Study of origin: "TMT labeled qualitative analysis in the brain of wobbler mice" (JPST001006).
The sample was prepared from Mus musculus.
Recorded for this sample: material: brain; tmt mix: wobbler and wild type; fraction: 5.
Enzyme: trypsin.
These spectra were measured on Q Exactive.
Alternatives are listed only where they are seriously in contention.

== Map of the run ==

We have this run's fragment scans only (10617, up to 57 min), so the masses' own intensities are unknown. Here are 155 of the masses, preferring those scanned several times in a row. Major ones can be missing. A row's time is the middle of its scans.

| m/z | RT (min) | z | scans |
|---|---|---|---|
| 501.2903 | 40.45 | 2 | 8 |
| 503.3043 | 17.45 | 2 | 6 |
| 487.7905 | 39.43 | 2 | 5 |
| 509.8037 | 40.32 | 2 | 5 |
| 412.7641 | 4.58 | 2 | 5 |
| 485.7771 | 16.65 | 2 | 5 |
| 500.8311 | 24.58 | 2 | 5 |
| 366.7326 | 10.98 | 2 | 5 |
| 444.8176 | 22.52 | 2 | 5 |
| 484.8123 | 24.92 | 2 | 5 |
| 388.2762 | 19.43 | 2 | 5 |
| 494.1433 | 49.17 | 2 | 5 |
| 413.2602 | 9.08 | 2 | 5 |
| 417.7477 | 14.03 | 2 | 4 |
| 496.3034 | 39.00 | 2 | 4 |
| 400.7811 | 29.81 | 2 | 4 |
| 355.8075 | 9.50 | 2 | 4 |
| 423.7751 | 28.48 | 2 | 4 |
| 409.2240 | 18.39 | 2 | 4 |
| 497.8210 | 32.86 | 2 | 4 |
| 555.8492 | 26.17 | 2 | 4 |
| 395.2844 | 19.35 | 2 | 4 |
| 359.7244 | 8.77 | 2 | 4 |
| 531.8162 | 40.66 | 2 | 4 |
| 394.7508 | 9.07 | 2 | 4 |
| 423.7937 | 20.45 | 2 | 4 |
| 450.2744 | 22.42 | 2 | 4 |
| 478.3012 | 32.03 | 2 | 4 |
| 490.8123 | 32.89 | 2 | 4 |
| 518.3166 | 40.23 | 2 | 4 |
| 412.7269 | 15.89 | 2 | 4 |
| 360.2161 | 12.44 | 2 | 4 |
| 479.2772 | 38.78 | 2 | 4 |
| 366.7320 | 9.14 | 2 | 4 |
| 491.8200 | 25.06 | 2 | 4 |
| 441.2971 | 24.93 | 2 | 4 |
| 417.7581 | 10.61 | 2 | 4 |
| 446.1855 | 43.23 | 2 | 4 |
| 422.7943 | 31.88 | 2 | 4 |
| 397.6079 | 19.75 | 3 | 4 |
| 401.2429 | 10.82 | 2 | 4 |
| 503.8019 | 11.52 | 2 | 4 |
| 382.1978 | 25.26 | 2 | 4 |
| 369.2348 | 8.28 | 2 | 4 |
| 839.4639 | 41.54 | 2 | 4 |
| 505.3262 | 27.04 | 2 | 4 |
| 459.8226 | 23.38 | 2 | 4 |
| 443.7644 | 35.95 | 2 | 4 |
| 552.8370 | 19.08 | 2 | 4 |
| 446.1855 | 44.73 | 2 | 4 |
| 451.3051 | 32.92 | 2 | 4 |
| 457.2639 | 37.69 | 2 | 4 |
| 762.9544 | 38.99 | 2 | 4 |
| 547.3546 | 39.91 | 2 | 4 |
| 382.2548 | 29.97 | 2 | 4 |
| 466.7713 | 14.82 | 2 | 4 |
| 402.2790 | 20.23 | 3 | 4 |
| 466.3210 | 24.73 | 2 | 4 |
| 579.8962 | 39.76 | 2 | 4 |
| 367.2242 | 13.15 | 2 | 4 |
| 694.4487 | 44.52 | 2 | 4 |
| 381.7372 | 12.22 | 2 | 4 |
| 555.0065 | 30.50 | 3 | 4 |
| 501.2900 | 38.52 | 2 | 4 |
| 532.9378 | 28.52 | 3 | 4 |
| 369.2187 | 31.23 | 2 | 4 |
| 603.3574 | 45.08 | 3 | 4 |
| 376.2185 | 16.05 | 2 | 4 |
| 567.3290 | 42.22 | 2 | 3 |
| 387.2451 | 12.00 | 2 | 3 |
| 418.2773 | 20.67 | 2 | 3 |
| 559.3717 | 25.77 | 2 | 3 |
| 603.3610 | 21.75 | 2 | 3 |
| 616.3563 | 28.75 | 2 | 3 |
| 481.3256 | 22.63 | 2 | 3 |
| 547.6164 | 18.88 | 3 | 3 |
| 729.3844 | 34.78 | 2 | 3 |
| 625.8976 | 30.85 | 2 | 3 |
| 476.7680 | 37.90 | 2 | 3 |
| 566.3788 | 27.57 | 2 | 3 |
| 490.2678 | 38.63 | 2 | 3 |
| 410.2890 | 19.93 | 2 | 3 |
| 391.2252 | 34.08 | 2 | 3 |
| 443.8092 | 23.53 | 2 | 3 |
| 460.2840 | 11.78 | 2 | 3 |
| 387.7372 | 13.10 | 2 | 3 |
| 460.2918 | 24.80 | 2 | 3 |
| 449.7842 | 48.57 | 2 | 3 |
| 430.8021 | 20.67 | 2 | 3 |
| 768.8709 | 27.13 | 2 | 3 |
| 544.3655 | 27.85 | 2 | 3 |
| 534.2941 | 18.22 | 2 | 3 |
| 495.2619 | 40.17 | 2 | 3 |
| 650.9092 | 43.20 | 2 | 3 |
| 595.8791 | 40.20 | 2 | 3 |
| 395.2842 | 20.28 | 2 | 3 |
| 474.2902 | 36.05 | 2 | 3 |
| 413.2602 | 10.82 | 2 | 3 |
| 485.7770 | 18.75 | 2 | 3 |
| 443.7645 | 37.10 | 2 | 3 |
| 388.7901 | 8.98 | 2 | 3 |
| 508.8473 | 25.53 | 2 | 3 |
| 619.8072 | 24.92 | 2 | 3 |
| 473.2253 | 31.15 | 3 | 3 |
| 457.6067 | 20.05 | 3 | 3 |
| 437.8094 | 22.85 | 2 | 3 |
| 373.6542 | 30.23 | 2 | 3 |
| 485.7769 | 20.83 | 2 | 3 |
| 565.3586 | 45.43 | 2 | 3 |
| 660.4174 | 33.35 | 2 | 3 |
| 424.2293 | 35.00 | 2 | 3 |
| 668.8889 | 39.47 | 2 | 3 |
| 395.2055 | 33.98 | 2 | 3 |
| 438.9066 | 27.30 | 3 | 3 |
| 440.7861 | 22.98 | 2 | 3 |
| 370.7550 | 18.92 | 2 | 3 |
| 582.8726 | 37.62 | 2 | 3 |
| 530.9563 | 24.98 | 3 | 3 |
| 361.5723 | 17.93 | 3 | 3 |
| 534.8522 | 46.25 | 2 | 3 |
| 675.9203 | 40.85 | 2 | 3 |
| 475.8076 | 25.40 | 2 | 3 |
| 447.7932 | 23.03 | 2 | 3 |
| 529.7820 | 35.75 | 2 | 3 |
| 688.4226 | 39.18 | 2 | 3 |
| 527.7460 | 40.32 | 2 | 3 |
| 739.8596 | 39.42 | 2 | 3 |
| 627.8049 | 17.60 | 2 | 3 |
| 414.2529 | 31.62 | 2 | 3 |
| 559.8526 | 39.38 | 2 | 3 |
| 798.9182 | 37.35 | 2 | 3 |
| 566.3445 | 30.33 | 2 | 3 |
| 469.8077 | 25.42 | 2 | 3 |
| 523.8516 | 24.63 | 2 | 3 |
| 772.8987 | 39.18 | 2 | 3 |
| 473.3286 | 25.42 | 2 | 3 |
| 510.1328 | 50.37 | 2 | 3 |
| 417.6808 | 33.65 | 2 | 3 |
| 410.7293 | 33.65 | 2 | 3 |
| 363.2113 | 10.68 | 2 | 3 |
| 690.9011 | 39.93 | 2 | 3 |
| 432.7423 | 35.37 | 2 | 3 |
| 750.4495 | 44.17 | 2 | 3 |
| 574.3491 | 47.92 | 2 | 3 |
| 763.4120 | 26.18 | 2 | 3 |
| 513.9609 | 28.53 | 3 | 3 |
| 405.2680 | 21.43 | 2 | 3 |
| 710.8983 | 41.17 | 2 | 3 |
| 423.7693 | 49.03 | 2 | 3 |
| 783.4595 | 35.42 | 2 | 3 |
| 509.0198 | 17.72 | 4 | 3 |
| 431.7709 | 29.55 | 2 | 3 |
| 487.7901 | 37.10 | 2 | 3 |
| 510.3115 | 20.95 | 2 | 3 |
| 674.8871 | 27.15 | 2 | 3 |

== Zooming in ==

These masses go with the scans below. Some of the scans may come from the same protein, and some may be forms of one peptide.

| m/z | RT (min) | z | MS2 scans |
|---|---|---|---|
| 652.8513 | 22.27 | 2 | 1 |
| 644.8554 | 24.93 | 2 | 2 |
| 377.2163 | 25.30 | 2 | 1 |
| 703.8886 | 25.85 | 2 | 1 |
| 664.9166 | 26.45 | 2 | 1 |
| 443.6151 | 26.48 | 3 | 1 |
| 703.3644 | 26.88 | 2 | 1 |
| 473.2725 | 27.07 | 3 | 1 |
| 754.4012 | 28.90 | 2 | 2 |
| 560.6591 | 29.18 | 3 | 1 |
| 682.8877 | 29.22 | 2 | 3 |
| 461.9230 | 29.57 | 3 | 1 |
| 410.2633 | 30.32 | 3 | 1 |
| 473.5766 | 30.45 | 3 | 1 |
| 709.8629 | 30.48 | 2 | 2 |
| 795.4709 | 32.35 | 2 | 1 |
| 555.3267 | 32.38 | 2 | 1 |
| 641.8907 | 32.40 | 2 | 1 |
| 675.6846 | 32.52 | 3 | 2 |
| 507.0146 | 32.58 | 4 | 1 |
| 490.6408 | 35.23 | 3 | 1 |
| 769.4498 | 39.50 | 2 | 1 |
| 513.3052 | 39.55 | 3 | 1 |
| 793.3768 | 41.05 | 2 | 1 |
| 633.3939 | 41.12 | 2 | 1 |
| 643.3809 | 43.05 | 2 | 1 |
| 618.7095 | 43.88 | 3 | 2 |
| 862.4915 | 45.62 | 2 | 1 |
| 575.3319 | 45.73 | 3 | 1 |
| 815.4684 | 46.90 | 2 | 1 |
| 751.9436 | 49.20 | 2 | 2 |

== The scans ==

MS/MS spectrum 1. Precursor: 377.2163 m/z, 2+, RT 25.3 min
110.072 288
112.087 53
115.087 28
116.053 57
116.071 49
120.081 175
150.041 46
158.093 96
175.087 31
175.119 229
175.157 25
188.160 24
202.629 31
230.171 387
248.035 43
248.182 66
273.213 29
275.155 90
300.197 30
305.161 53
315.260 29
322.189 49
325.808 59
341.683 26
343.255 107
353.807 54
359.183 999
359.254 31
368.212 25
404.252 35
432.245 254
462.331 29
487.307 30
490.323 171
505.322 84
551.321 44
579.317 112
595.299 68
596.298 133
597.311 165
Labelled peaks: nothing assigned
Sequence: none found

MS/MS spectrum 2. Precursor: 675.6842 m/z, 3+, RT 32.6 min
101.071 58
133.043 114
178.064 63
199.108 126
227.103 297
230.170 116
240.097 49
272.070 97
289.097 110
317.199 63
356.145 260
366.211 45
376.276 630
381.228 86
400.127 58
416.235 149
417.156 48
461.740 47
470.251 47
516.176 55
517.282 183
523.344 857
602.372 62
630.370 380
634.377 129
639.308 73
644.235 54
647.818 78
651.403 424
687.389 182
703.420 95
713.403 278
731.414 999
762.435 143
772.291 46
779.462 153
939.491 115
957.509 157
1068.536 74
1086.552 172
Labelled peaks: 376.276 y1 +K[+229.1629]; 523.344 y2 +F; 651.403 y3 +Q; 779.462 y4 +Q; 939.491 y5 +C[+57.0215]; 470.251 y5^2+; 1068.536 y6 +E; 647.818 y8^2+ +PE; 416.235 b2 +[+229.1629]-AD; 517.282 b3 +T; 630.370 b4 +L; 731.414 b5 +T; 957.509 b7 +PE; 1086.552 b8 +E; 634.377 y3-NH3; 762.435 y4-NH3; 461.740 y5-NH3^2+; 639.308 y8-NH3^2+; 713.403 b5-H2O; 602.372 a4; 703.420 a5; 199.108 int. TP; 227.103 int. PE; 289.097 int. C[+57.0215]Q; 356.145 int. PEE; 417.156 int. C[+57.0215]QQ; 516.176 int. PEEC[+57.0215]; 644.235 int. PEEC[+57.0215]Q; 772.291 int. PEEC[+57.0215]QQ; 101.071 Q immonium; 133.043 C(cam) immonium; 230.170 tag ion
Sequence: [+229.1629]-ADTLTPEEC[+57.0215]QQFK[+229.1629]
Match confidence: 99%
Protein: Septin-7 (Septin7, O55131)

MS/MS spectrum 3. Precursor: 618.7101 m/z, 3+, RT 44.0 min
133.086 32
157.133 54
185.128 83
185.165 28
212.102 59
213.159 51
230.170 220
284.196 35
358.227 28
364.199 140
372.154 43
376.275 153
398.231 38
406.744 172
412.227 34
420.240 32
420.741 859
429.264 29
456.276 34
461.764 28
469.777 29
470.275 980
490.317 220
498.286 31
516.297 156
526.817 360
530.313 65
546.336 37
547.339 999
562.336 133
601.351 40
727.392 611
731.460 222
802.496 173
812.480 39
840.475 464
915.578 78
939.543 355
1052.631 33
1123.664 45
Labelled peaks: 376.275 y1 +K[+229.1629]; 490.317 y2 +N; 547.339 y3 +G; 731.460 y5 +LA; 802.496 y6 +A; 915.578 y7 +I; 358.227 b1 +[+229.1629]-Q; 429.264 b2 +A; 516.297 b3 +S; 727.392 b5 +PN; 840.475 b6 +I; 939.543 b7 +V; 1052.631 b8 +I; 1123.664 b9 +A; 530.313 y3-NH3; 601.351 y4-NH3; 498.286 b3-H2O; 812.480 a6; 157.133 int. IA-CO; 185.128 int. IA; 185.165 int. IV-CO; 212.102 int. PN; 213.159 int. IV; 284.196 int. VIA; 230.170 tag ion
Sequence: [+229.1629]-QASPNIVIALAGNK[+229.1629]
Match confidence: 99%
Protein: Ras-related protein Rab-5C (Rab5c, P35278)

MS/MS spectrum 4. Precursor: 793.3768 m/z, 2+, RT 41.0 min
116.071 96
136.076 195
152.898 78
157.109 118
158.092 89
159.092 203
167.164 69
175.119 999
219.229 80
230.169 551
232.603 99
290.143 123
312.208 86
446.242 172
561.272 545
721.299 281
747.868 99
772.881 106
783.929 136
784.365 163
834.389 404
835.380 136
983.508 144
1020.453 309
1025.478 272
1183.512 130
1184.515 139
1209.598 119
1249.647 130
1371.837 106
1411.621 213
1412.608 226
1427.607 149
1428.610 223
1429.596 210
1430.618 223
Labelled peaks: 175.119 y1 +R; 290.143 y2 +D; 1025.478 y7; 446.242 b2 +[+229.1629]-SE; 561.272 b3 +D; 721.299 b4 +C[+57.0215]; 834.389 b5 +L; 1020.453 b6 +W; 1183.512 b7 +Y; 1411.621 b9 +LD; 157.109 y1-H2O; 158.092 y1-NH3; 784.365 parent-H2O^2+; 136.076 Y immonium; 159.092 W immonium; 230.169 tag ion; 1184.515 b7 M+1
Sequence: [+229.1629]-SEDC[+57.0215]LWYLDR
Match confidence: 99%
Protein: Protein shisa-4 (Shisa4, Q8CA71)

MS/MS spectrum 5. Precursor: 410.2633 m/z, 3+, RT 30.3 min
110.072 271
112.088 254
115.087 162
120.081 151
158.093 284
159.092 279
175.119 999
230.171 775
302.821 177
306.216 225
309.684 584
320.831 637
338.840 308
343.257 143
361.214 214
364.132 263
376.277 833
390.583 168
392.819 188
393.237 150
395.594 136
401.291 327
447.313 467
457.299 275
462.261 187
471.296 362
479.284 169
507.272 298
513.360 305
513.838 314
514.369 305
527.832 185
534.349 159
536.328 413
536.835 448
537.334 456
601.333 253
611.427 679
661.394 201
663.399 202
Labelled peaks: 175.119 y1 +R; 401.291 y3 +LL; 514.369 y4 +L; 611.427 y5 +P; 306.216 y5^2+; 361.214 b1 +[+229.1629]-M; 462.261 b2 +T; 309.684 b3^2+ +R; 471.296 b6^2+ +PLL; 527.832 b7^2+ +L; 158.093 y1-NH3; 601.333 b3-NH3; 112.088 R-NH3 immonium; 230.171 tag ion
Sequence: [+229.1629]-MTRPLLLR
Match confidence: 99%
Protein: Copine-7 (Cpne7, Q0VE82)

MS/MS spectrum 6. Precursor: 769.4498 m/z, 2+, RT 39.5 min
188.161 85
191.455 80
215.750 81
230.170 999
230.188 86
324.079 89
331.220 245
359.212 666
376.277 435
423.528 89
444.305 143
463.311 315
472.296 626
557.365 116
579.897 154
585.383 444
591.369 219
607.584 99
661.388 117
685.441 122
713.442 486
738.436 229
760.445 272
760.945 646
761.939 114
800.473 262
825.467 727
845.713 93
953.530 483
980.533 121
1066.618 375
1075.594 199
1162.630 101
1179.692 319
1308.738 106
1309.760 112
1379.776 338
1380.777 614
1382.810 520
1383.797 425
Labelled peaks: 376.277 y1 +K[+229.1629]; 463.311 y2 +S; 591.369 y3 +Q; 738.436 y4 +F; 825.467 y5 +S; 953.530 y6 +Q; 1066.618 y7 +L; 1179.692 y8 +L; 359.212 b1 +[+229.1629]-E; 472.296 b2 +L; 585.383 b3 +L; 713.442 b4 +Q; 800.473 b5 +S; 1075.594 b7 +FQ; 1162.630 b8 +S; 331.220 a1; 444.305 a2; 685.441 a4; 760.445 parent-H2O^2+; 760.945 parent-NH3^2+; 230.170 tag ion
Sequence: [+229.1629]-ELLQSFQSK[+229.1629]
Match confidence: 99%
Protein: Clusterin (Clu, Q06890)

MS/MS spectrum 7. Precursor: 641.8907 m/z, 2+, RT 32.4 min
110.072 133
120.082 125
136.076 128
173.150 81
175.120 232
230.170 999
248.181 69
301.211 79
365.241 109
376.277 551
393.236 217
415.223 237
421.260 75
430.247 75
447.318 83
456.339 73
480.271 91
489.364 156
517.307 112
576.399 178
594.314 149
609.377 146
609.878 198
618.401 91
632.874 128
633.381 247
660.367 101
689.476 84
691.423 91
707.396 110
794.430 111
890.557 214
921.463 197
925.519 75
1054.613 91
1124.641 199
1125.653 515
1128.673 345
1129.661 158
Labelled peaks: 376.277 y1 +K[+229.1629]; 489.364 y2 +L; 576.399 y3 +S; 689.476 y4 +L; 890.557 y6 +SN; 393.236 b1 +[+229.1629]-Y; 480.271 b2 +S; 594.314 b3 +N; 707.396 b4 +L; 794.430 b5 +S; 365.241 a1; 633.381 parent-NH3^2+; 136.076 Y immonium; 230.170 tag ion
Sequence: [+229.1629]-YSNLSLK[+229.1629]
Match confidence: 99%
Protein: Embigin (Emb, P21995)

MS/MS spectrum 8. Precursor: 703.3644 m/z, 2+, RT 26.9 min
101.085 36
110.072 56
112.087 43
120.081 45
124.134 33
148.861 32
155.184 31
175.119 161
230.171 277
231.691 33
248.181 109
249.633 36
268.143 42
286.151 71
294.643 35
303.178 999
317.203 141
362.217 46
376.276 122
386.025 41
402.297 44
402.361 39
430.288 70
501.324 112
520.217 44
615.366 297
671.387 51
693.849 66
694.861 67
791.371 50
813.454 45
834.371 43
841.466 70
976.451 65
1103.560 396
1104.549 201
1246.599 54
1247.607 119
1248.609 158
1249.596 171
Labelled peaks: 175.119 y1 +R; 303.178 y2 +Q; 791.371 y6; 976.451 y8 +AN; 317.203 b1 +[+229.1629]-S; 430.288 b2 +I; 501.324 b3 +A; 615.366 b4 +N; 841.466 b6 +PE; 1103.560 b8 +FD; 286.151 y2-NH3; 402.297 a2; 694.861 parent-NH3^2+; 112.087 R-NH3 immonium; 120.081 F immonium; 230.171 tag ion
Sequence: [+229.1629]-SIANPEFDQR
Match confidence: 99%
Protein: Integrin beta-2 (Itgb2, P11835)

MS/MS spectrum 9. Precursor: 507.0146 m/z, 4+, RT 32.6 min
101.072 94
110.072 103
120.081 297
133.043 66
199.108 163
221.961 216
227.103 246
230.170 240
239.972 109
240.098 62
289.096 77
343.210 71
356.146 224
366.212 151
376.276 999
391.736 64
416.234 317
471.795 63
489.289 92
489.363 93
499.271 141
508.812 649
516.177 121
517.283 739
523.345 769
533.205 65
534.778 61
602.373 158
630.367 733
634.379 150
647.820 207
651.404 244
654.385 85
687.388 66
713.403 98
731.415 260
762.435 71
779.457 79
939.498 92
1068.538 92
Same neutral mass as scan 2, at another charge and at about the same time. Recurring here: that scan's b5, y1, y2, y3, y4, y5, y6 and y8^2+.
Labelled peaks: 376.276 y1 +K[+229.1629]; 523.345 y2 +F; 651.404 y3 +Q; 779.457 y4 +Q; 939.498 y5 +C[+57.0215]; 1068.538 y6 +E; 647.820 y8^2+ +PE; 416.234 b2 +[+229.1629]-AD; 517.283 b3 +T; 630.367 b4 +L; 731.415 b5 +T; 634.379 y3-NH3; 762.435 y4-NH3; 499.271 b3-H2O; 713.403 b5-H2O; 489.289 a3; 602.373 a4; 199.108 int. TP; 227.103 int. PE; 289.096 int. C[+57.0215]Q; 356.146 int. PEE; 516.177 int. PEEC[+57.0215]; 101.072 Q immonium; 120.081 F immonium; 133.043 C(cam) immonium; 230.170 tag ion
Sequence: [+229.1629]-ADTLTPEEC[+57.0215]QQFK[+229.1629]
Match confidence: 99%
Protein: Septin-7 (Septin7, O55131)

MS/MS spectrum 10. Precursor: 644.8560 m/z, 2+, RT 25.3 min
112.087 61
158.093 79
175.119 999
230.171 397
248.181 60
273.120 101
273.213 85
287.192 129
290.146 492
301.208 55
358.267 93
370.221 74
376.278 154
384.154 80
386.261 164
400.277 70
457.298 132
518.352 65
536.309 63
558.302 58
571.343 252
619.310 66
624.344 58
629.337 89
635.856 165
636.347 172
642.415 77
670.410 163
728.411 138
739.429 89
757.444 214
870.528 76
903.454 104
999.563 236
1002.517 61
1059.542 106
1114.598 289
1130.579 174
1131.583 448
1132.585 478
Labelled peaks: 175.119 y1 +R; 290.146 y2 +D; 619.310 y5 +SIE; 903.454 y8 +ANV; 1002.517 y9 +V; 287.192 b1 +[+229.1629]-G; 386.261 b2 +V; 457.298 b3 +A; 571.343 b4 +N; 670.410 b5 +V; 757.444 b6 +S; 870.528 b7 +I; 999.563 b8 +E; 1114.598 b9 +D; 158.093 y1-NH3; 273.120 y2-NH3; 739.429 b6-H2O; 358.267 a2; 642.415 a5; 635.856 parent-H2O^2+; 636.347 parent-NH3^2+; 112.087 R-NH3 immonium; 230.171 tag ion
Sequence: [+229.1629]-GVANVSIEDR
Match confidence: 99%
Protein: Superoxide dismutase [Cu-Zn] (Sod1, P08228)

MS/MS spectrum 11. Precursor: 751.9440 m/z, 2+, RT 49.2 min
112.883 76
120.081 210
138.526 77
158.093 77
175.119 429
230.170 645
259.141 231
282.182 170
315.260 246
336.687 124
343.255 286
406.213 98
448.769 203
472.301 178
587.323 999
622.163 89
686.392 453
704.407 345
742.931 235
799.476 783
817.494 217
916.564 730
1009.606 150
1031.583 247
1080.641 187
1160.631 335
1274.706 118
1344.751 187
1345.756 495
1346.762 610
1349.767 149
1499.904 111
Labelled peaks: 175.119 y1 +R; 704.407 y6; 817.494 y7 +L; 916.564 y8 +V; 1031.583 y9 +D; 1160.631 y10 +E; 343.255 b1 +[+229.1629]-L; 472.301 b2 +E; 587.323 b3 +D; 686.392 b4 +V; 799.476 b5 +L; 1009.606 b7 +PL; 1080.641 b8 +A; 158.093 y1-NH3; 259.141 y2-NH3; 406.213 y3-NH3; 315.260 a1; 742.931 parent-H2O^2+; 282.182 int. PLA; 120.081 F immonium; 230.170 tag ion
Sequence: [+229.1629]-LEDVLPLAFTR
Match confidence: 99%
Protein: Heterochromatin protein 1-binding protein 3 (Hp1bp3, Q3TEA8)

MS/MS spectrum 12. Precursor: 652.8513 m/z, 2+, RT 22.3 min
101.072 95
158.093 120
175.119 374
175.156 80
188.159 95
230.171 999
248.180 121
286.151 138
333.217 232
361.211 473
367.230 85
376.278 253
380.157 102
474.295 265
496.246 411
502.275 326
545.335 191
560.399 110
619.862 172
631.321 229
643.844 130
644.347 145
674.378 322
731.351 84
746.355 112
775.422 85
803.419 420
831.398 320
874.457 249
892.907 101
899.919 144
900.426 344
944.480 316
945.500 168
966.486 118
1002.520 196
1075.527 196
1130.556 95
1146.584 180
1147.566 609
Labelled peaks: 175.119 y1 +R; 502.275 y4 +AQQ; 631.321 y5 +E; 831.398 y7 +AE; 944.480 y8 +I; 361.211 b1 +[+229.1629]-M; 474.295 b2 +I; 545.335 b3 +A; 674.378 b4 +E; 803.419 b5 +E; 874.457 b6 +A; 1002.520 b7 +Q; 158.093 y1-NH3; 286.151 y2-NH3; 333.217 a1; 775.422 a5; 643.844 parent-H2O^2+; 101.072 Q immonium; 230.171 tag ion; 644.347 parent-H2O^2+ M+1
Sequence: [+229.1629]-MIAEEAQQR
Match confidence: 90%
Protein: L-2-hydroxyglutarate dehydrogenase, mitochondrial (L2hgdh, Q91YP0)

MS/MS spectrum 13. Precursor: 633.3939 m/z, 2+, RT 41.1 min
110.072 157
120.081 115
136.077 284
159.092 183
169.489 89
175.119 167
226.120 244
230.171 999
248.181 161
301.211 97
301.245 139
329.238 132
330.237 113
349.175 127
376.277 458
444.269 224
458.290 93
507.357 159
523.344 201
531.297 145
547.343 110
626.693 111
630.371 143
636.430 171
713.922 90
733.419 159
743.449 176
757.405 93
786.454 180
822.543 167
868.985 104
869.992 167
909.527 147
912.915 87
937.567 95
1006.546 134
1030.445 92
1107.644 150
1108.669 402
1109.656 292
Labelled peaks: 376.277 y1 +K[+229.1629]; 523.344 y2 +F; 636.430 y3 +L; 822.543 y5 +SV; 937.567 y6 +D; 329.238 b1 +[+229.1629]-V; 444.269 b2 +D; 531.297 b3 +S; 630.371 b4 +V; 743.449 b5 +L; 301.245 a1; 120.081 F immonium; 230.171 tag ion
Sequence: [+229.1629]-VDSVLFK[+229.1629]
Match confidence: 99%
Protein: Exostosin-like 3 (Extl3, Q9WVL6)

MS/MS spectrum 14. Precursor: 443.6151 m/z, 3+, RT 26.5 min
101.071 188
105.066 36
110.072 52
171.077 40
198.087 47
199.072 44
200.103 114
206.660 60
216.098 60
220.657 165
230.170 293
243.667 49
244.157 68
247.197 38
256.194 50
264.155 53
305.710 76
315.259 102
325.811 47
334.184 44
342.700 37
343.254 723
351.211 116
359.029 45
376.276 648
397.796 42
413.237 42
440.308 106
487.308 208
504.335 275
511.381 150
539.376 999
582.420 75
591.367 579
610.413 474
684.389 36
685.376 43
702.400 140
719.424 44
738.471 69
Labelled peaks: 376.276 y1 +K[+229.1629]; 504.335 y2 +Q; 591.367 y3 +S; 719.424 y4 +Q; 343.254 b1 +[+229.1629]-L; 440.308 b2 +P; 539.376 b3 +V; 610.413 b4 +A; 738.471 b5 +Q; 487.308 y2-NH3; 244.157 y2-NH3^2+; 702.400 y4-NH3; 351.211 y4-H2O^2+; 315.259 a1; 511.381 a3; 582.420 a4; 198.087 int. QS-H2O; 200.103 int. AQ; 216.098 int. QS; 101.071 Q immonium; 230.170 tag ion
Sequence: [+229.1629]-LPVAQSQK[+229.1629]
Match confidence: 99%
Protein: MICOS complex subunit Mic60 (Immt, Q8CAQ8)

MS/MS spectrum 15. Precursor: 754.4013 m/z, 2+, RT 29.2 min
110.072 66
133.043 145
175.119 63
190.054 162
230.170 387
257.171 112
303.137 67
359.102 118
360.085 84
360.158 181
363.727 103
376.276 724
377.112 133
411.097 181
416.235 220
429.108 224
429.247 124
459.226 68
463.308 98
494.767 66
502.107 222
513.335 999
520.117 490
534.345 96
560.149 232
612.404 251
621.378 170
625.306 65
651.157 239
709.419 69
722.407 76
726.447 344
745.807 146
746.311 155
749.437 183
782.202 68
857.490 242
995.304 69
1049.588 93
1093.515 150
Labelled peaks: 376.276 y1 +K[+229.1629]; 463.308 y2 +S; 534.345 y3 +A; 621.378 y4 +S; 749.437 y5 +Q; 1049.588 y8 +NSV; 190.054 b1 +[+42.0106]-M[+15.9949]; 303.137 b2 +I; 360.158 b3 +G; 459.226 b4 +V; 722.407 parent-CH4SO^2+; 230.170 tag ion
Sequence: [+42.0106]-M[+15.9949]IGVNSVQSASK[+229.1629]
Match confidence: 99%
Protein: Pleckstrin and Sec7 domain containing 3 (Psd3, Q8C0E9)

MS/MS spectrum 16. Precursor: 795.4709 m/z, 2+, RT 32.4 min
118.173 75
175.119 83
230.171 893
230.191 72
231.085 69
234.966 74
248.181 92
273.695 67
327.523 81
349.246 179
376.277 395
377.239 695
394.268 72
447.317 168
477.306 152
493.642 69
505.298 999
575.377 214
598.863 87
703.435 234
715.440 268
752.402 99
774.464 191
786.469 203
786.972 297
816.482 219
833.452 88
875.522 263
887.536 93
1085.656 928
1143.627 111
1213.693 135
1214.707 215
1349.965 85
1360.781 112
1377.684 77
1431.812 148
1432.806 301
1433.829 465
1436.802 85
Labelled peaks: 376.277 y1 +K[+229.1629]; 447.317 y2 +A; 575.377 y3 +Q; 703.435 y4 +Q; 774.464 y5 +A; 875.522 y6 +T; 1085.656 y8 +PL; 1213.693 y9 +Q; 377.239 b1 +[+229.1629]-F; 505.298 b2 +Q; 715.440 b4 +PL; 816.482 b5 +T; 887.536 b6 +A; 1143.627 b8 +QQ; 349.246 a1; 477.306 a2; 786.469 parent-H2O^2+; 786.972 parent-NH3^2+; 230.171 tag ion
Sequence: [+229.1629]-FQPLTAQQAK[+229.1629]
Match confidence: 99%
Protein: Cyclin-dependent kinase-like 5 (Cdkl5, Q3UTQ8)

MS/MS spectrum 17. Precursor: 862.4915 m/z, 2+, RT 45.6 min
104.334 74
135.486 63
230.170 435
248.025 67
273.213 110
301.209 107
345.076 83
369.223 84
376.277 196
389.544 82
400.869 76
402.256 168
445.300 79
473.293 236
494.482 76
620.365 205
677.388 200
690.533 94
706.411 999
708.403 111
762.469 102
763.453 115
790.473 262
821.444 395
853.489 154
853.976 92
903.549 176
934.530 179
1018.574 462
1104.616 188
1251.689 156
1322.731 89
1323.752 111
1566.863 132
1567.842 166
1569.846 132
Labelled peaks: 376.277 y1 +K[+229.1629]; 706.411 y4 +GLC[+57.0215]; 821.444 y5 +N[+0.9840]; 934.530 y6 +L; 1104.616 y8 +GI; 1251.689 y9 +F; 1322.731 y10 +A; 301.209 b1 +[+229.1629]-A; 402.256 b2 +T; 473.293 b3 +A; 620.365 b4 +F; 677.388 b5 +G; 790.473 b6 +I; 903.549 b7 +L; 1018.574 b8 +N[+0.9840]; 273.213 a1; 445.300 a3; 762.469 a6; 853.489 parent-H2O^2+; 853.976 parent-NH3^2+; 230.170 tag ion
Sequence: [+229.1629]-ATAFGILN[+0.9840]GLC[+57.0215]K[+229.1629]
Match confidence: 99%
Protein: Synaptic vesicle glycoprotein 2B (Sv2b, Q8BG39)

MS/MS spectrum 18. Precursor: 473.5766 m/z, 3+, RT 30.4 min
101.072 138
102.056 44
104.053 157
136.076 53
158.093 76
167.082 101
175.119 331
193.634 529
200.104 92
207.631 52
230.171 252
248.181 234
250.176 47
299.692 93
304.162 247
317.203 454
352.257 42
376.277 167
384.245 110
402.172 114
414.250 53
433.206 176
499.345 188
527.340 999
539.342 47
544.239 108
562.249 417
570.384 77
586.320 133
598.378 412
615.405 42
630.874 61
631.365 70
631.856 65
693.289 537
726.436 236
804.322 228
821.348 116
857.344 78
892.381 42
Labelled peaks: 175.119 y1 +R; 304.162 y2 +E; 433.206 y3 +E; 562.249 y4 +E; 693.289 y5 +M; 821.348 y6 +Q; 892.381 y7 +A; 317.203 b1 +[+229.1629]-S; 527.340 b3 +PL; 598.378 b4 +A; 726.436 b5 +Q; 158.093 y1-NH3; 544.239 y4-H2O; 804.322 y6-NH3; 402.172 y6-H2O^2+; 499.345 a3; 570.384 a4; 200.104 int. AQ; 101.072 Q immonium; 102.056 E immonium; 104.053 M immonium; 230.171 tag ion
Sequence: [+229.1629]-SPLAQMEEER
Match confidence: 99%
Protein: Septin-7 (Septin7, O55131)

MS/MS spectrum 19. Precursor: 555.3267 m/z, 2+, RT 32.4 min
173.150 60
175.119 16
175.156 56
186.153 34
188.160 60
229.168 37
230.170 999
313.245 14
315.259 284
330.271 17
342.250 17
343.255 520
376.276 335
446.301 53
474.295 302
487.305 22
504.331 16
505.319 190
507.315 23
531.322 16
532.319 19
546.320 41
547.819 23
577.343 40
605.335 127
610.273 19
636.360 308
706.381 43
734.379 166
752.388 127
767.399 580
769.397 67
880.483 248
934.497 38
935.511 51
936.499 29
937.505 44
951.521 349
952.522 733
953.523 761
Labelled peaks: nothing assigned
Sequence: no confident match

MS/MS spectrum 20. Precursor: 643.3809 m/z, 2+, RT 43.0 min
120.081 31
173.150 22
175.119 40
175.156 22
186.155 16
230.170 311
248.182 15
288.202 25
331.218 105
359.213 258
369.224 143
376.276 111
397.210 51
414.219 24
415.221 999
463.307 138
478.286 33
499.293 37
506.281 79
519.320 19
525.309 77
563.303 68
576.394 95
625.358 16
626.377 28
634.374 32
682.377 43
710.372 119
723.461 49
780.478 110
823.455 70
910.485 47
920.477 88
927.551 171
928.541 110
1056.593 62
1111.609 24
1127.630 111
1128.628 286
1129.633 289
Labelled peaks: 376.276 y1 +K[+229.1629]; 463.307 y2 +S; 576.394 y3 +L; 723.461 y4 +F; 780.478 y5 +G; 927.551 y6 +F; 359.213 b1 +[+229.1629]-E; 506.281 b2 +F; 563.303 b3 +G; 710.372 b4 +F; 823.455 b5 +L; 910.485 b6 +S; 331.218 a1; 478.286 a2; 682.377 a4; 634.374 parent-H2O^2+; 120.081 F immonium; 230.170 tag ion
Sequence: [+229.1629]-EFGFLSK[+229.1629]
Match confidence: 99%
Protein: Adenosine 5'-monophosphoramidase HINT3 (Hint3, Q9CPS6)

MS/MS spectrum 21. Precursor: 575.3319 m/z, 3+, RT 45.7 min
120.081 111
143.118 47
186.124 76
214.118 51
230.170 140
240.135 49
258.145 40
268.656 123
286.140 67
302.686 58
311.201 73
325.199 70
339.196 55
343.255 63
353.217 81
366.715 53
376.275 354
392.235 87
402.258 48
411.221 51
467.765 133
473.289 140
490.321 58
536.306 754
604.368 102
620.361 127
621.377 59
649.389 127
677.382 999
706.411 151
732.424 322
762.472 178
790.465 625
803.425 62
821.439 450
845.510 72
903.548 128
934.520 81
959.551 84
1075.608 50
Same neutral mass as scan 17, in a different charge state and at about the same time. The peaks in common include that scan's b4, b5, b6, b7, y1, y4, y5 and y6.
Labelled peaks: 376.275 y1 +K[+229.1629]; 536.306 y2 +C[+57.0215]; 268.656 y2^2+; 649.389 y3 +L; 325.199 y3^2+; 706.411 y4 +G; 821.439 y5 +N[+0.9840]; 411.221 y5^2+; 934.520 y6 +L; 467.765 y6^2+; 402.258 b2 +[+229.1629]-AT; 473.289 b3 +A; 620.361 b4 +F; 677.382 b5 +G; 790.465 b6 +I; 903.548 b7 +L; 762.472 a6; 286.140 int. LN[+0.9840]G; 120.081 F immonium; 230.170 tag ion
Sequence: [+229.1629]-ATAFGILN[+0.9840]GLC[+57.0215]K[+229.1629]
Match confidence: 99%
Protein: Synaptic vesicle glycoprotein 2B (Sv2b, Q8BG39)

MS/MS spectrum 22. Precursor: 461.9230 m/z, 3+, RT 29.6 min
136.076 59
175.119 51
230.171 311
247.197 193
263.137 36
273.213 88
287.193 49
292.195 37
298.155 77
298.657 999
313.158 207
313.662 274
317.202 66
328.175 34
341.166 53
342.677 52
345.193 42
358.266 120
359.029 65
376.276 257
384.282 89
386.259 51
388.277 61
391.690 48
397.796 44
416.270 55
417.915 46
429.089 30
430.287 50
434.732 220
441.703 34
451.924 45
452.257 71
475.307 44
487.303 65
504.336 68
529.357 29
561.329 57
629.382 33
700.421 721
Labelled peaks: nothing assigned
Sequence: unidentified

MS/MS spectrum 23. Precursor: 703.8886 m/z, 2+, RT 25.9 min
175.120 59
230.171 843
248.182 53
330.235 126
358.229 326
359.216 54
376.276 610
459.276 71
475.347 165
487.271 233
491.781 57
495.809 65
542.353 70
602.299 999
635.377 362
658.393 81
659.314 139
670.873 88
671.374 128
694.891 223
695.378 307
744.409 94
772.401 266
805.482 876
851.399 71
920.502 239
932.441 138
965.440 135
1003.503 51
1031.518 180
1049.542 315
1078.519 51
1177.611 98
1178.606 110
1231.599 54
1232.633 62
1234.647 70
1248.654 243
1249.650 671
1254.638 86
Labelled peaks: 376.276 y1 +K[+229.1629]; 475.347 y2 +V; 635.377 y3 +C[+57.0215]; 805.482 y5 +GI; 920.502 y6 +D; 1049.542 y7 +E; 358.229 b1 +[+229.1629]-Q; 487.271 b2 +E; 602.299 b3 +D; 659.314 b4 +G; 772.401 b5 +I; 932.441 b6 +C[+57.0215]; 1031.518 b7 +V; 330.235 a1; 459.276 a2; 744.409 a5; 694.891 parent-H2O^2+; 695.378 parent-NH3^2+; 230.171 tag ion
Sequence: [+229.1629]-QEDGIC[+57.0215]VK[+229.1629]
Match confidence: 99%
Protein: Protein disulfide isomerase Creld1 (Creld1, Q91XD7)

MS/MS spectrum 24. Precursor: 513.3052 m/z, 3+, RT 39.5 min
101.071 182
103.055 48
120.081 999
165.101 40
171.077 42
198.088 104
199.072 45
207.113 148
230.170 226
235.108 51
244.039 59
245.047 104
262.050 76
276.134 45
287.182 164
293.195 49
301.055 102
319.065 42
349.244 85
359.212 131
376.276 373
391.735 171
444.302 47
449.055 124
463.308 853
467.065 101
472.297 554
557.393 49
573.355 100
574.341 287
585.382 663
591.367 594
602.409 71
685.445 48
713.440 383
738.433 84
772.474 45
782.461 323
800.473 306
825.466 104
Same neutral mass as scan 6, at another charge and at about the same time. Shared peaks include that scan's b3, b4, b5, y1, y2, y3, y4 and y5.
Labelled peaks: 376.276 y1 +K[+229.1629]; 463.308 y2 +S; 591.367 y3 +Q; 738.433 y4 +F; 825.466 y5 +S; 359.212 b1 +[+229.1629]-E; 472.297 b2 +L; 585.382 b3 +L; 713.440 b4 +Q; 800.473 b5 +S; 573.355 y3-H2O; 574.341 y3-NH3; 287.182 y3-H2O^2+; 782.461 b5-H2O; 444.302 a2; 685.445 a4; 772.474 a5; 207.113 int. SF-CO; 235.108 int. SF; 276.134 int. FQ; 101.071 Q immonium; 120.081 F immonium; 230.170 tag ion
Sequence: [+229.1629]-ELLQSFQSK[+229.1629]
Match confidence: 99%
Protein: Clusterin (Clu, Q06890)

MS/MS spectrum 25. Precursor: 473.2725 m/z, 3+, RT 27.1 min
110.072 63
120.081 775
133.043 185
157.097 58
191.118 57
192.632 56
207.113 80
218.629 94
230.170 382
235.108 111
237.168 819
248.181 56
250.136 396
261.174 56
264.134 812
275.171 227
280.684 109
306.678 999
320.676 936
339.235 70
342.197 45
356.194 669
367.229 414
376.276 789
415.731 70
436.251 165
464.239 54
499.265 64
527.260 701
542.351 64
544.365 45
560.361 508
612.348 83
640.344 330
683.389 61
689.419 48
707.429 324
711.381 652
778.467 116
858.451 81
Labelled peaks: 376.276 y1 +K[+229.1629]; 237.168 y2^2+ +P; 560.361 y3 +S; 280.684 y3^2+; 707.429 y4 +F; 778.467 y5 +A; 367.229 b1 +[+229.1629]-H; 527.260 b2 +C[+57.0215]; 264.134 b2^2+; 640.344 b3 +L; 320.676 b3^2+; 711.381 b4 +A; 356.194 b4^2+; 858.451 b5 +F; 542.351 y3-H2O; 689.419 y4-H2O; 464.239 b6-H2O^2+; 339.235 a1; 499.265 a2; 612.348 a3; 683.389 a4; 207.113 int. FS-CO; 235.108 int. FS; 110.072 H immonium; 120.081 F immonium; 133.043 C(cam) immonium; 230.170 tag ion
Sequence: [+229.1629]-HC[+57.0215]LAFSPK[+229.1629]
Match confidence: 99%
Protein: Protein shisa-4 (Shisa4, Q8CA71)

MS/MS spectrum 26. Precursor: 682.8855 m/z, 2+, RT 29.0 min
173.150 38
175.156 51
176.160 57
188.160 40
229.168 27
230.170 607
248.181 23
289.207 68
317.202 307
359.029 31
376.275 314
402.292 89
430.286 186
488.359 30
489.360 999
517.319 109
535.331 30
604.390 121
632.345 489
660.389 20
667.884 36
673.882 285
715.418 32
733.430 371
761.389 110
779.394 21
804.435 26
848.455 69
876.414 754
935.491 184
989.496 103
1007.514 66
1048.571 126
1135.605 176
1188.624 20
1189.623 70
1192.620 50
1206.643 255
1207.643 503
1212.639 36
Labelled peaks: 376.275 y1 +K[+229.1629]; 489.360 y2 +L; 604.390 y3 +D; 733.430 y4 +E; 848.455 y5 +D; 935.491 y6 +S; 1048.571 y7 +L; 317.202 b1 +[+229.1629]-S; 430.286 b2 +L; 517.319 b3 +S; 632.345 b4 +D; 761.389 b5 +E; 876.414 b6 +D; 989.496 b7 +L; 715.418 y4-H2O; 289.207 a1; 402.292 a2; 673.882 parent-H2O^2+; 230.170 tag ion
Sequence: [+229.1629]-SLSDEDLK[+229.1629]
Match confidence: 99%
Protein: Pleckstrin and Sec7 domain containing 3 (Psd3, Q8C0E9)

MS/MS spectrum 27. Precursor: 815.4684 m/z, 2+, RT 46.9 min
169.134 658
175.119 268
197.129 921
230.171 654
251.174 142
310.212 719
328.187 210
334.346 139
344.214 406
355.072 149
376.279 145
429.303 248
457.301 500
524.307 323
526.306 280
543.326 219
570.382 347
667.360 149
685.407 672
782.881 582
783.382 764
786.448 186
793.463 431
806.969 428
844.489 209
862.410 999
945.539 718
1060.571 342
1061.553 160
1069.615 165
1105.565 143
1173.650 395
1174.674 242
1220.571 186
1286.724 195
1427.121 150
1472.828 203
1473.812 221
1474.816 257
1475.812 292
Labelled peaks: 175.119 y1 +R; 543.326 y5; 844.489 y8 +LST; 945.539 y9 +T; 1060.571 y10 +D; 1173.650 y11 +I; 1286.724 y12 +L; 344.214 b1 +[+229.1629]-N; 457.301 b2 +L; 570.382 b3 +I; 685.407 b4 +D; 1069.615 b8-H2O; 429.303 a2; 806.969 parent-NH3^2+; 230.171 tag ion
Sequence: [+229.1629]-NLIDTLSTPLTGR
Match confidence: 99%
Protein: Brefeldin A-inhibited guanine nucleotide-exchange protein 3 (Arfgef3, Q3UGY8)

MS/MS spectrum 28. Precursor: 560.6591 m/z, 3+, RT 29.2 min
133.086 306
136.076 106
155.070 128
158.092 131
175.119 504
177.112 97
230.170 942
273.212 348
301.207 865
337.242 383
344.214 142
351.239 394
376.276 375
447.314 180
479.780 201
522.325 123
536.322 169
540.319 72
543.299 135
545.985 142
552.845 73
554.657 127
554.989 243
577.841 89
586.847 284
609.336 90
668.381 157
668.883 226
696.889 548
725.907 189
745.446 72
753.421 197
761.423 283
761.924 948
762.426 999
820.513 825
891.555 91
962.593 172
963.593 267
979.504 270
Labelled peaks: 175.119 y1 +R; 609.336 y5; 979.504 y8 +PC[+57.0215]I; 668.883 y9^2+ +K[+229.1629]; 344.214 b1 +[+229.1629]-N; 351.239 b2^2+ +K[+229.1629]; 479.780 b4^2+ +PC[+57.0215]; 536.322 b5^2+ +I; 586.847 b6^2+ +T; 668.381 b7^2+ +Y; 696.889 b8^2+ +G; 158.092 y1-NH3; 577.841 b6-H2O^2+; 554.657 parent-H2O^3+; 554.989 parent-NH3^3+; 136.076 Y immonium; 230.170 tag ion
Sequence: [+229.1629]-NK[+229.1629]PC[+57.0215]ITYGLR
Match confidence: 99%
Protein: Cytosolic non-specific dipeptidase (Cndp2, Q9D1A2)

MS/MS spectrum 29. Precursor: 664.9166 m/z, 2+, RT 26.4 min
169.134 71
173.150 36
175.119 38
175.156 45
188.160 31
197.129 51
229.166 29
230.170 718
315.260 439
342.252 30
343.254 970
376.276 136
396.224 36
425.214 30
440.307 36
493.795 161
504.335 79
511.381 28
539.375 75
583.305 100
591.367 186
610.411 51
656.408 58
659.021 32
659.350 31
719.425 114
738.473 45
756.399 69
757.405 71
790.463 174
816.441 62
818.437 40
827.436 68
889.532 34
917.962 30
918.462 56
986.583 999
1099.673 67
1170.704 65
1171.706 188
The same neutral mass as scan 14, in a different charge state and at about the same time. Recurring here: that scan's b2, b3, b4, b5, y1, y2, y3 and y4.
Labelled peaks: 376.276 y1 +K[+229.1629]; 504.335 y2 +Q; 591.367 y3 +S; 719.425 y4 +Q; 790.463 y5 +A; 889.532 y6 +V; 986.583 y7 +P; 493.795 y7^2+; 343.254 b1 +[+229.1629]-L; 440.307 b2 +P; 539.375 b3 +V; 610.411 b4 +A; 738.473 b5 +Q; 315.260 a1; 511.381 a3; 656.408 parent-NH3^2+; 169.134 int. PV-CO; 197.129 int. PV; 396.224 int. PVAQ; 230.170 tag ion
Sequence: [+229.1629]-LPVAQSQK[+229.1629]
Match confidence: 99%
Protein: MICOS complex subunit Mic60 (Immt, Q8CAQ8)

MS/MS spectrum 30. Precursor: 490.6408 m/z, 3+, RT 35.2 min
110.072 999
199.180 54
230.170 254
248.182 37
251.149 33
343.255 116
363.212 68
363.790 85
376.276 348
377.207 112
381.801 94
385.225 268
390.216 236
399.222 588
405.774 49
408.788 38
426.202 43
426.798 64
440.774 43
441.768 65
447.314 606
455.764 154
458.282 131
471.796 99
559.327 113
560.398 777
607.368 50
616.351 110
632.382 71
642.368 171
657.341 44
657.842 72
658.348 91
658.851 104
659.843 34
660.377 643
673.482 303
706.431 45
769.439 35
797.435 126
Labelled peaks: 376.276 y1 +K[+229.1629]; 447.314 y2 +A; 560.398 y3 +L; 673.482 y4 +L; 405.774 y5^2+ +H; 343.255 b1 +[+229.1629]-L; 458.282 b2 +D; 559.327 b3 +T; 660.377 b4 +T; 797.435 b5 +H; 399.222 b5^2+; 455.764 b6^2+ +L; 642.368 b4-H2O; 390.216 b5-H2O^2+; 632.382 a4; 769.439 a5; 251.149 int. HL; 110.072 H immonium; 230.170 tag ion
Sequence: [+229.1629]-LDTTHLLAK[+229.1629]
Match confidence: 99%
Protein: Epimerase family protein SDR39U1 (Sdr39u1, Q5M8N4)

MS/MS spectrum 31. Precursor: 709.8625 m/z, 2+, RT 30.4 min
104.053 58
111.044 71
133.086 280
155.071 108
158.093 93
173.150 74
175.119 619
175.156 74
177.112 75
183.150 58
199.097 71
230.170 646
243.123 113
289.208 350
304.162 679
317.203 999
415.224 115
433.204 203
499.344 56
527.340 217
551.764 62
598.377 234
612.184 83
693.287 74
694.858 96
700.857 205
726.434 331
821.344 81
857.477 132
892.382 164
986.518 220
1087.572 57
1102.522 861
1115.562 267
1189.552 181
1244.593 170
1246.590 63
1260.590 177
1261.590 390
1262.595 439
The same neutral mass as scan 18, at another charge and at about the same time. The peaks in common include scan 18's b4, b5, y1, y2, y3, y5, y6 and y7.
Labelled peaks: 175.119 y1 +R; 304.162 y2 +E; 433.204 y3 +E; 693.287 y5 +ME; 821.344 y6 +Q; 892.382 y7 +A; 1102.522 y9 +PL; 551.764 y9^2+; 317.203 b1 +[+229.1629]-S; 527.340 b3 +PL; 598.377 b4 +A; 726.434 b5 +Q; 857.477 b6 +M; 986.518 b7 +E; 1115.562 b8 +E; 1244.593 b9 +E; 158.093 y1-NH3; 289.208 a1; 499.344 a3; 1087.572 a8; 700.857 parent-H2O^2+; 104.053 M immonium; 230.170 tag ion
Sequence: [+229.1629]-SPLAQMEEER
Match confidence: 99%
Protein: Septin-7 (Septin7, O55131)

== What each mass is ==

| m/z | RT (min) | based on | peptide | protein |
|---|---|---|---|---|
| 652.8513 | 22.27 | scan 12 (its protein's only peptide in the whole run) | [+229.1629]-MIAEEAQQR | L2hgdh (rests on one peptide) |
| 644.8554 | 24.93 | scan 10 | [+229.1629]-GVANVSIEDR | Sod1 |
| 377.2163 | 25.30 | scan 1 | unknown | - |
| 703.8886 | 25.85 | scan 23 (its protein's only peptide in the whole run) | [+229.1629]-QEDGIC[+57.0215]VK[+229.1629] | Creld1 (rests on one peptide) |
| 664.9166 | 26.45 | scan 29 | [+229.1629]-LPVAQSQK[+229.1629] | Immt |
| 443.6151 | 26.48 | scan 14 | [+229.1629]-LPVAQSQK[+229.1629] | Immt |
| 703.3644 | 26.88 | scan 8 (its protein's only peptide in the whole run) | [+229.1629]-SIANPEFDQR | Itgb2 (rests on one peptide) |
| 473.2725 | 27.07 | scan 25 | [+229.1629]-HC[+57.0215]LAFSPK[+229.1629] | Shisa4 |
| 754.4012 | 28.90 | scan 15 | [+42.0106]-M[+15.9949]IGVNSVQSASK[+229.1629] | Psd3 |
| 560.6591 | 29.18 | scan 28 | [+229.1629]-NK[+229.1629]PC[+57.0215]ITYGLR | Cndp2 |
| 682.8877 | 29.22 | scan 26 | [+229.1629]-SLSDEDLK[+229.1629] | Psd3 |
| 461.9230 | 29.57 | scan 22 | unknown | - |
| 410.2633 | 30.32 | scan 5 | [+229.1629]-MTRPLLLR | Cpne7 |
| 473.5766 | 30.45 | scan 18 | [+229.1629]-SPLAQMEEER | Septin7 |
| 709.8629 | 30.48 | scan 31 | [+229.1629]-SPLAQMEEER | Septin7 |
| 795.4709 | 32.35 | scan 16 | [+229.1629]-FQPLTAQQAK[+229.1629] | Cdkl5 |
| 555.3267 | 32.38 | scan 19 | unknown | - |
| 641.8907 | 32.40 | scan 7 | [+229.1629]-YSNLSLK[+229.1629] | Emb |
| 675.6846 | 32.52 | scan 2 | [+229.1629]-ADTLTPEEC[+57.0215]QQFK[+229.1629] | Septin7 |
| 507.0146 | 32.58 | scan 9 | [+229.1629]-ADTLTPEEC[+57.0215]QQFK[+229.1629] | Septin7 |
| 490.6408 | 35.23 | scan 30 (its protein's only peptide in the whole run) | [+229.1629]-LDTTHLLAK[+229.1629] | Sdr39u1 (rests on one peptide) |
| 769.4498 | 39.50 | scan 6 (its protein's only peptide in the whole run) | [+229.1629]-ELLQSFQSK[+229.1629] | Clu (rests on one peptide) |
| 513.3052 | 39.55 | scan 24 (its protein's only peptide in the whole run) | [+229.1629]-ELLQSFQSK[+229.1629] | Clu (rests on one peptide) |
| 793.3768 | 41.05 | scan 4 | [+229.1629]-SEDC[+57.0215]LWYLDR | Shisa4 |
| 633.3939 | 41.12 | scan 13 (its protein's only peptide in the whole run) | [+229.1629]-VDSVLFK[+229.1629] | Extl3 (rests on one peptide) |
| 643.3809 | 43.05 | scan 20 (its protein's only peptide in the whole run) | [+229.1629]-EFGFLSK[+229.1629] | Hint3 (rests on one peptide) |
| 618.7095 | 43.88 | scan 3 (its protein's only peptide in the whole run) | [+229.1629]-QASPNIVIALAGNK[+229.1629] | Rab5c (rests on one peptide) |
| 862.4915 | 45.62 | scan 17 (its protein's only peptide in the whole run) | [+229.1629]-ATAFGILN[+0.9840]GLC[+57.0215]K[+229.1629] | Sv2b (rests on one peptide) |
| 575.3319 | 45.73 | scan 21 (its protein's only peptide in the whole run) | [+229.1629]-ATAFGILN[+0.9840]GLC[+57.0215]K[+229.1629] | Sv2b (rests on one peptide) |
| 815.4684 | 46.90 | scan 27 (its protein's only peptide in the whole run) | [+229.1629]-NLIDTLSTPLTGR | Arfgef3 (rests on one peptide) |
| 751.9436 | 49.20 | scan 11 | [+229.1629]-LEDVLPLAFTR | Hp1bp3 |

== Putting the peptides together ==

- Scans 2, 9, 18 and 31: 2 peptides of Septin-7 (Septin7, O55131). These scans cover residues 195-207 and 333-342 of its 436 residues.
- Scans 4 and 25: 2 peptides of Protein shisa-4 (Shisa4, Q8CA71). These scans cover residues 28-37 and 77-84 of its 197 residues.
- Scans 15 and 26: 2 peptides of Pleckstrin and Sec7 domain containing 3 (Psd3, Q8C0E9). These scans cover residues 1-12 and 164-171 of its 390 residues.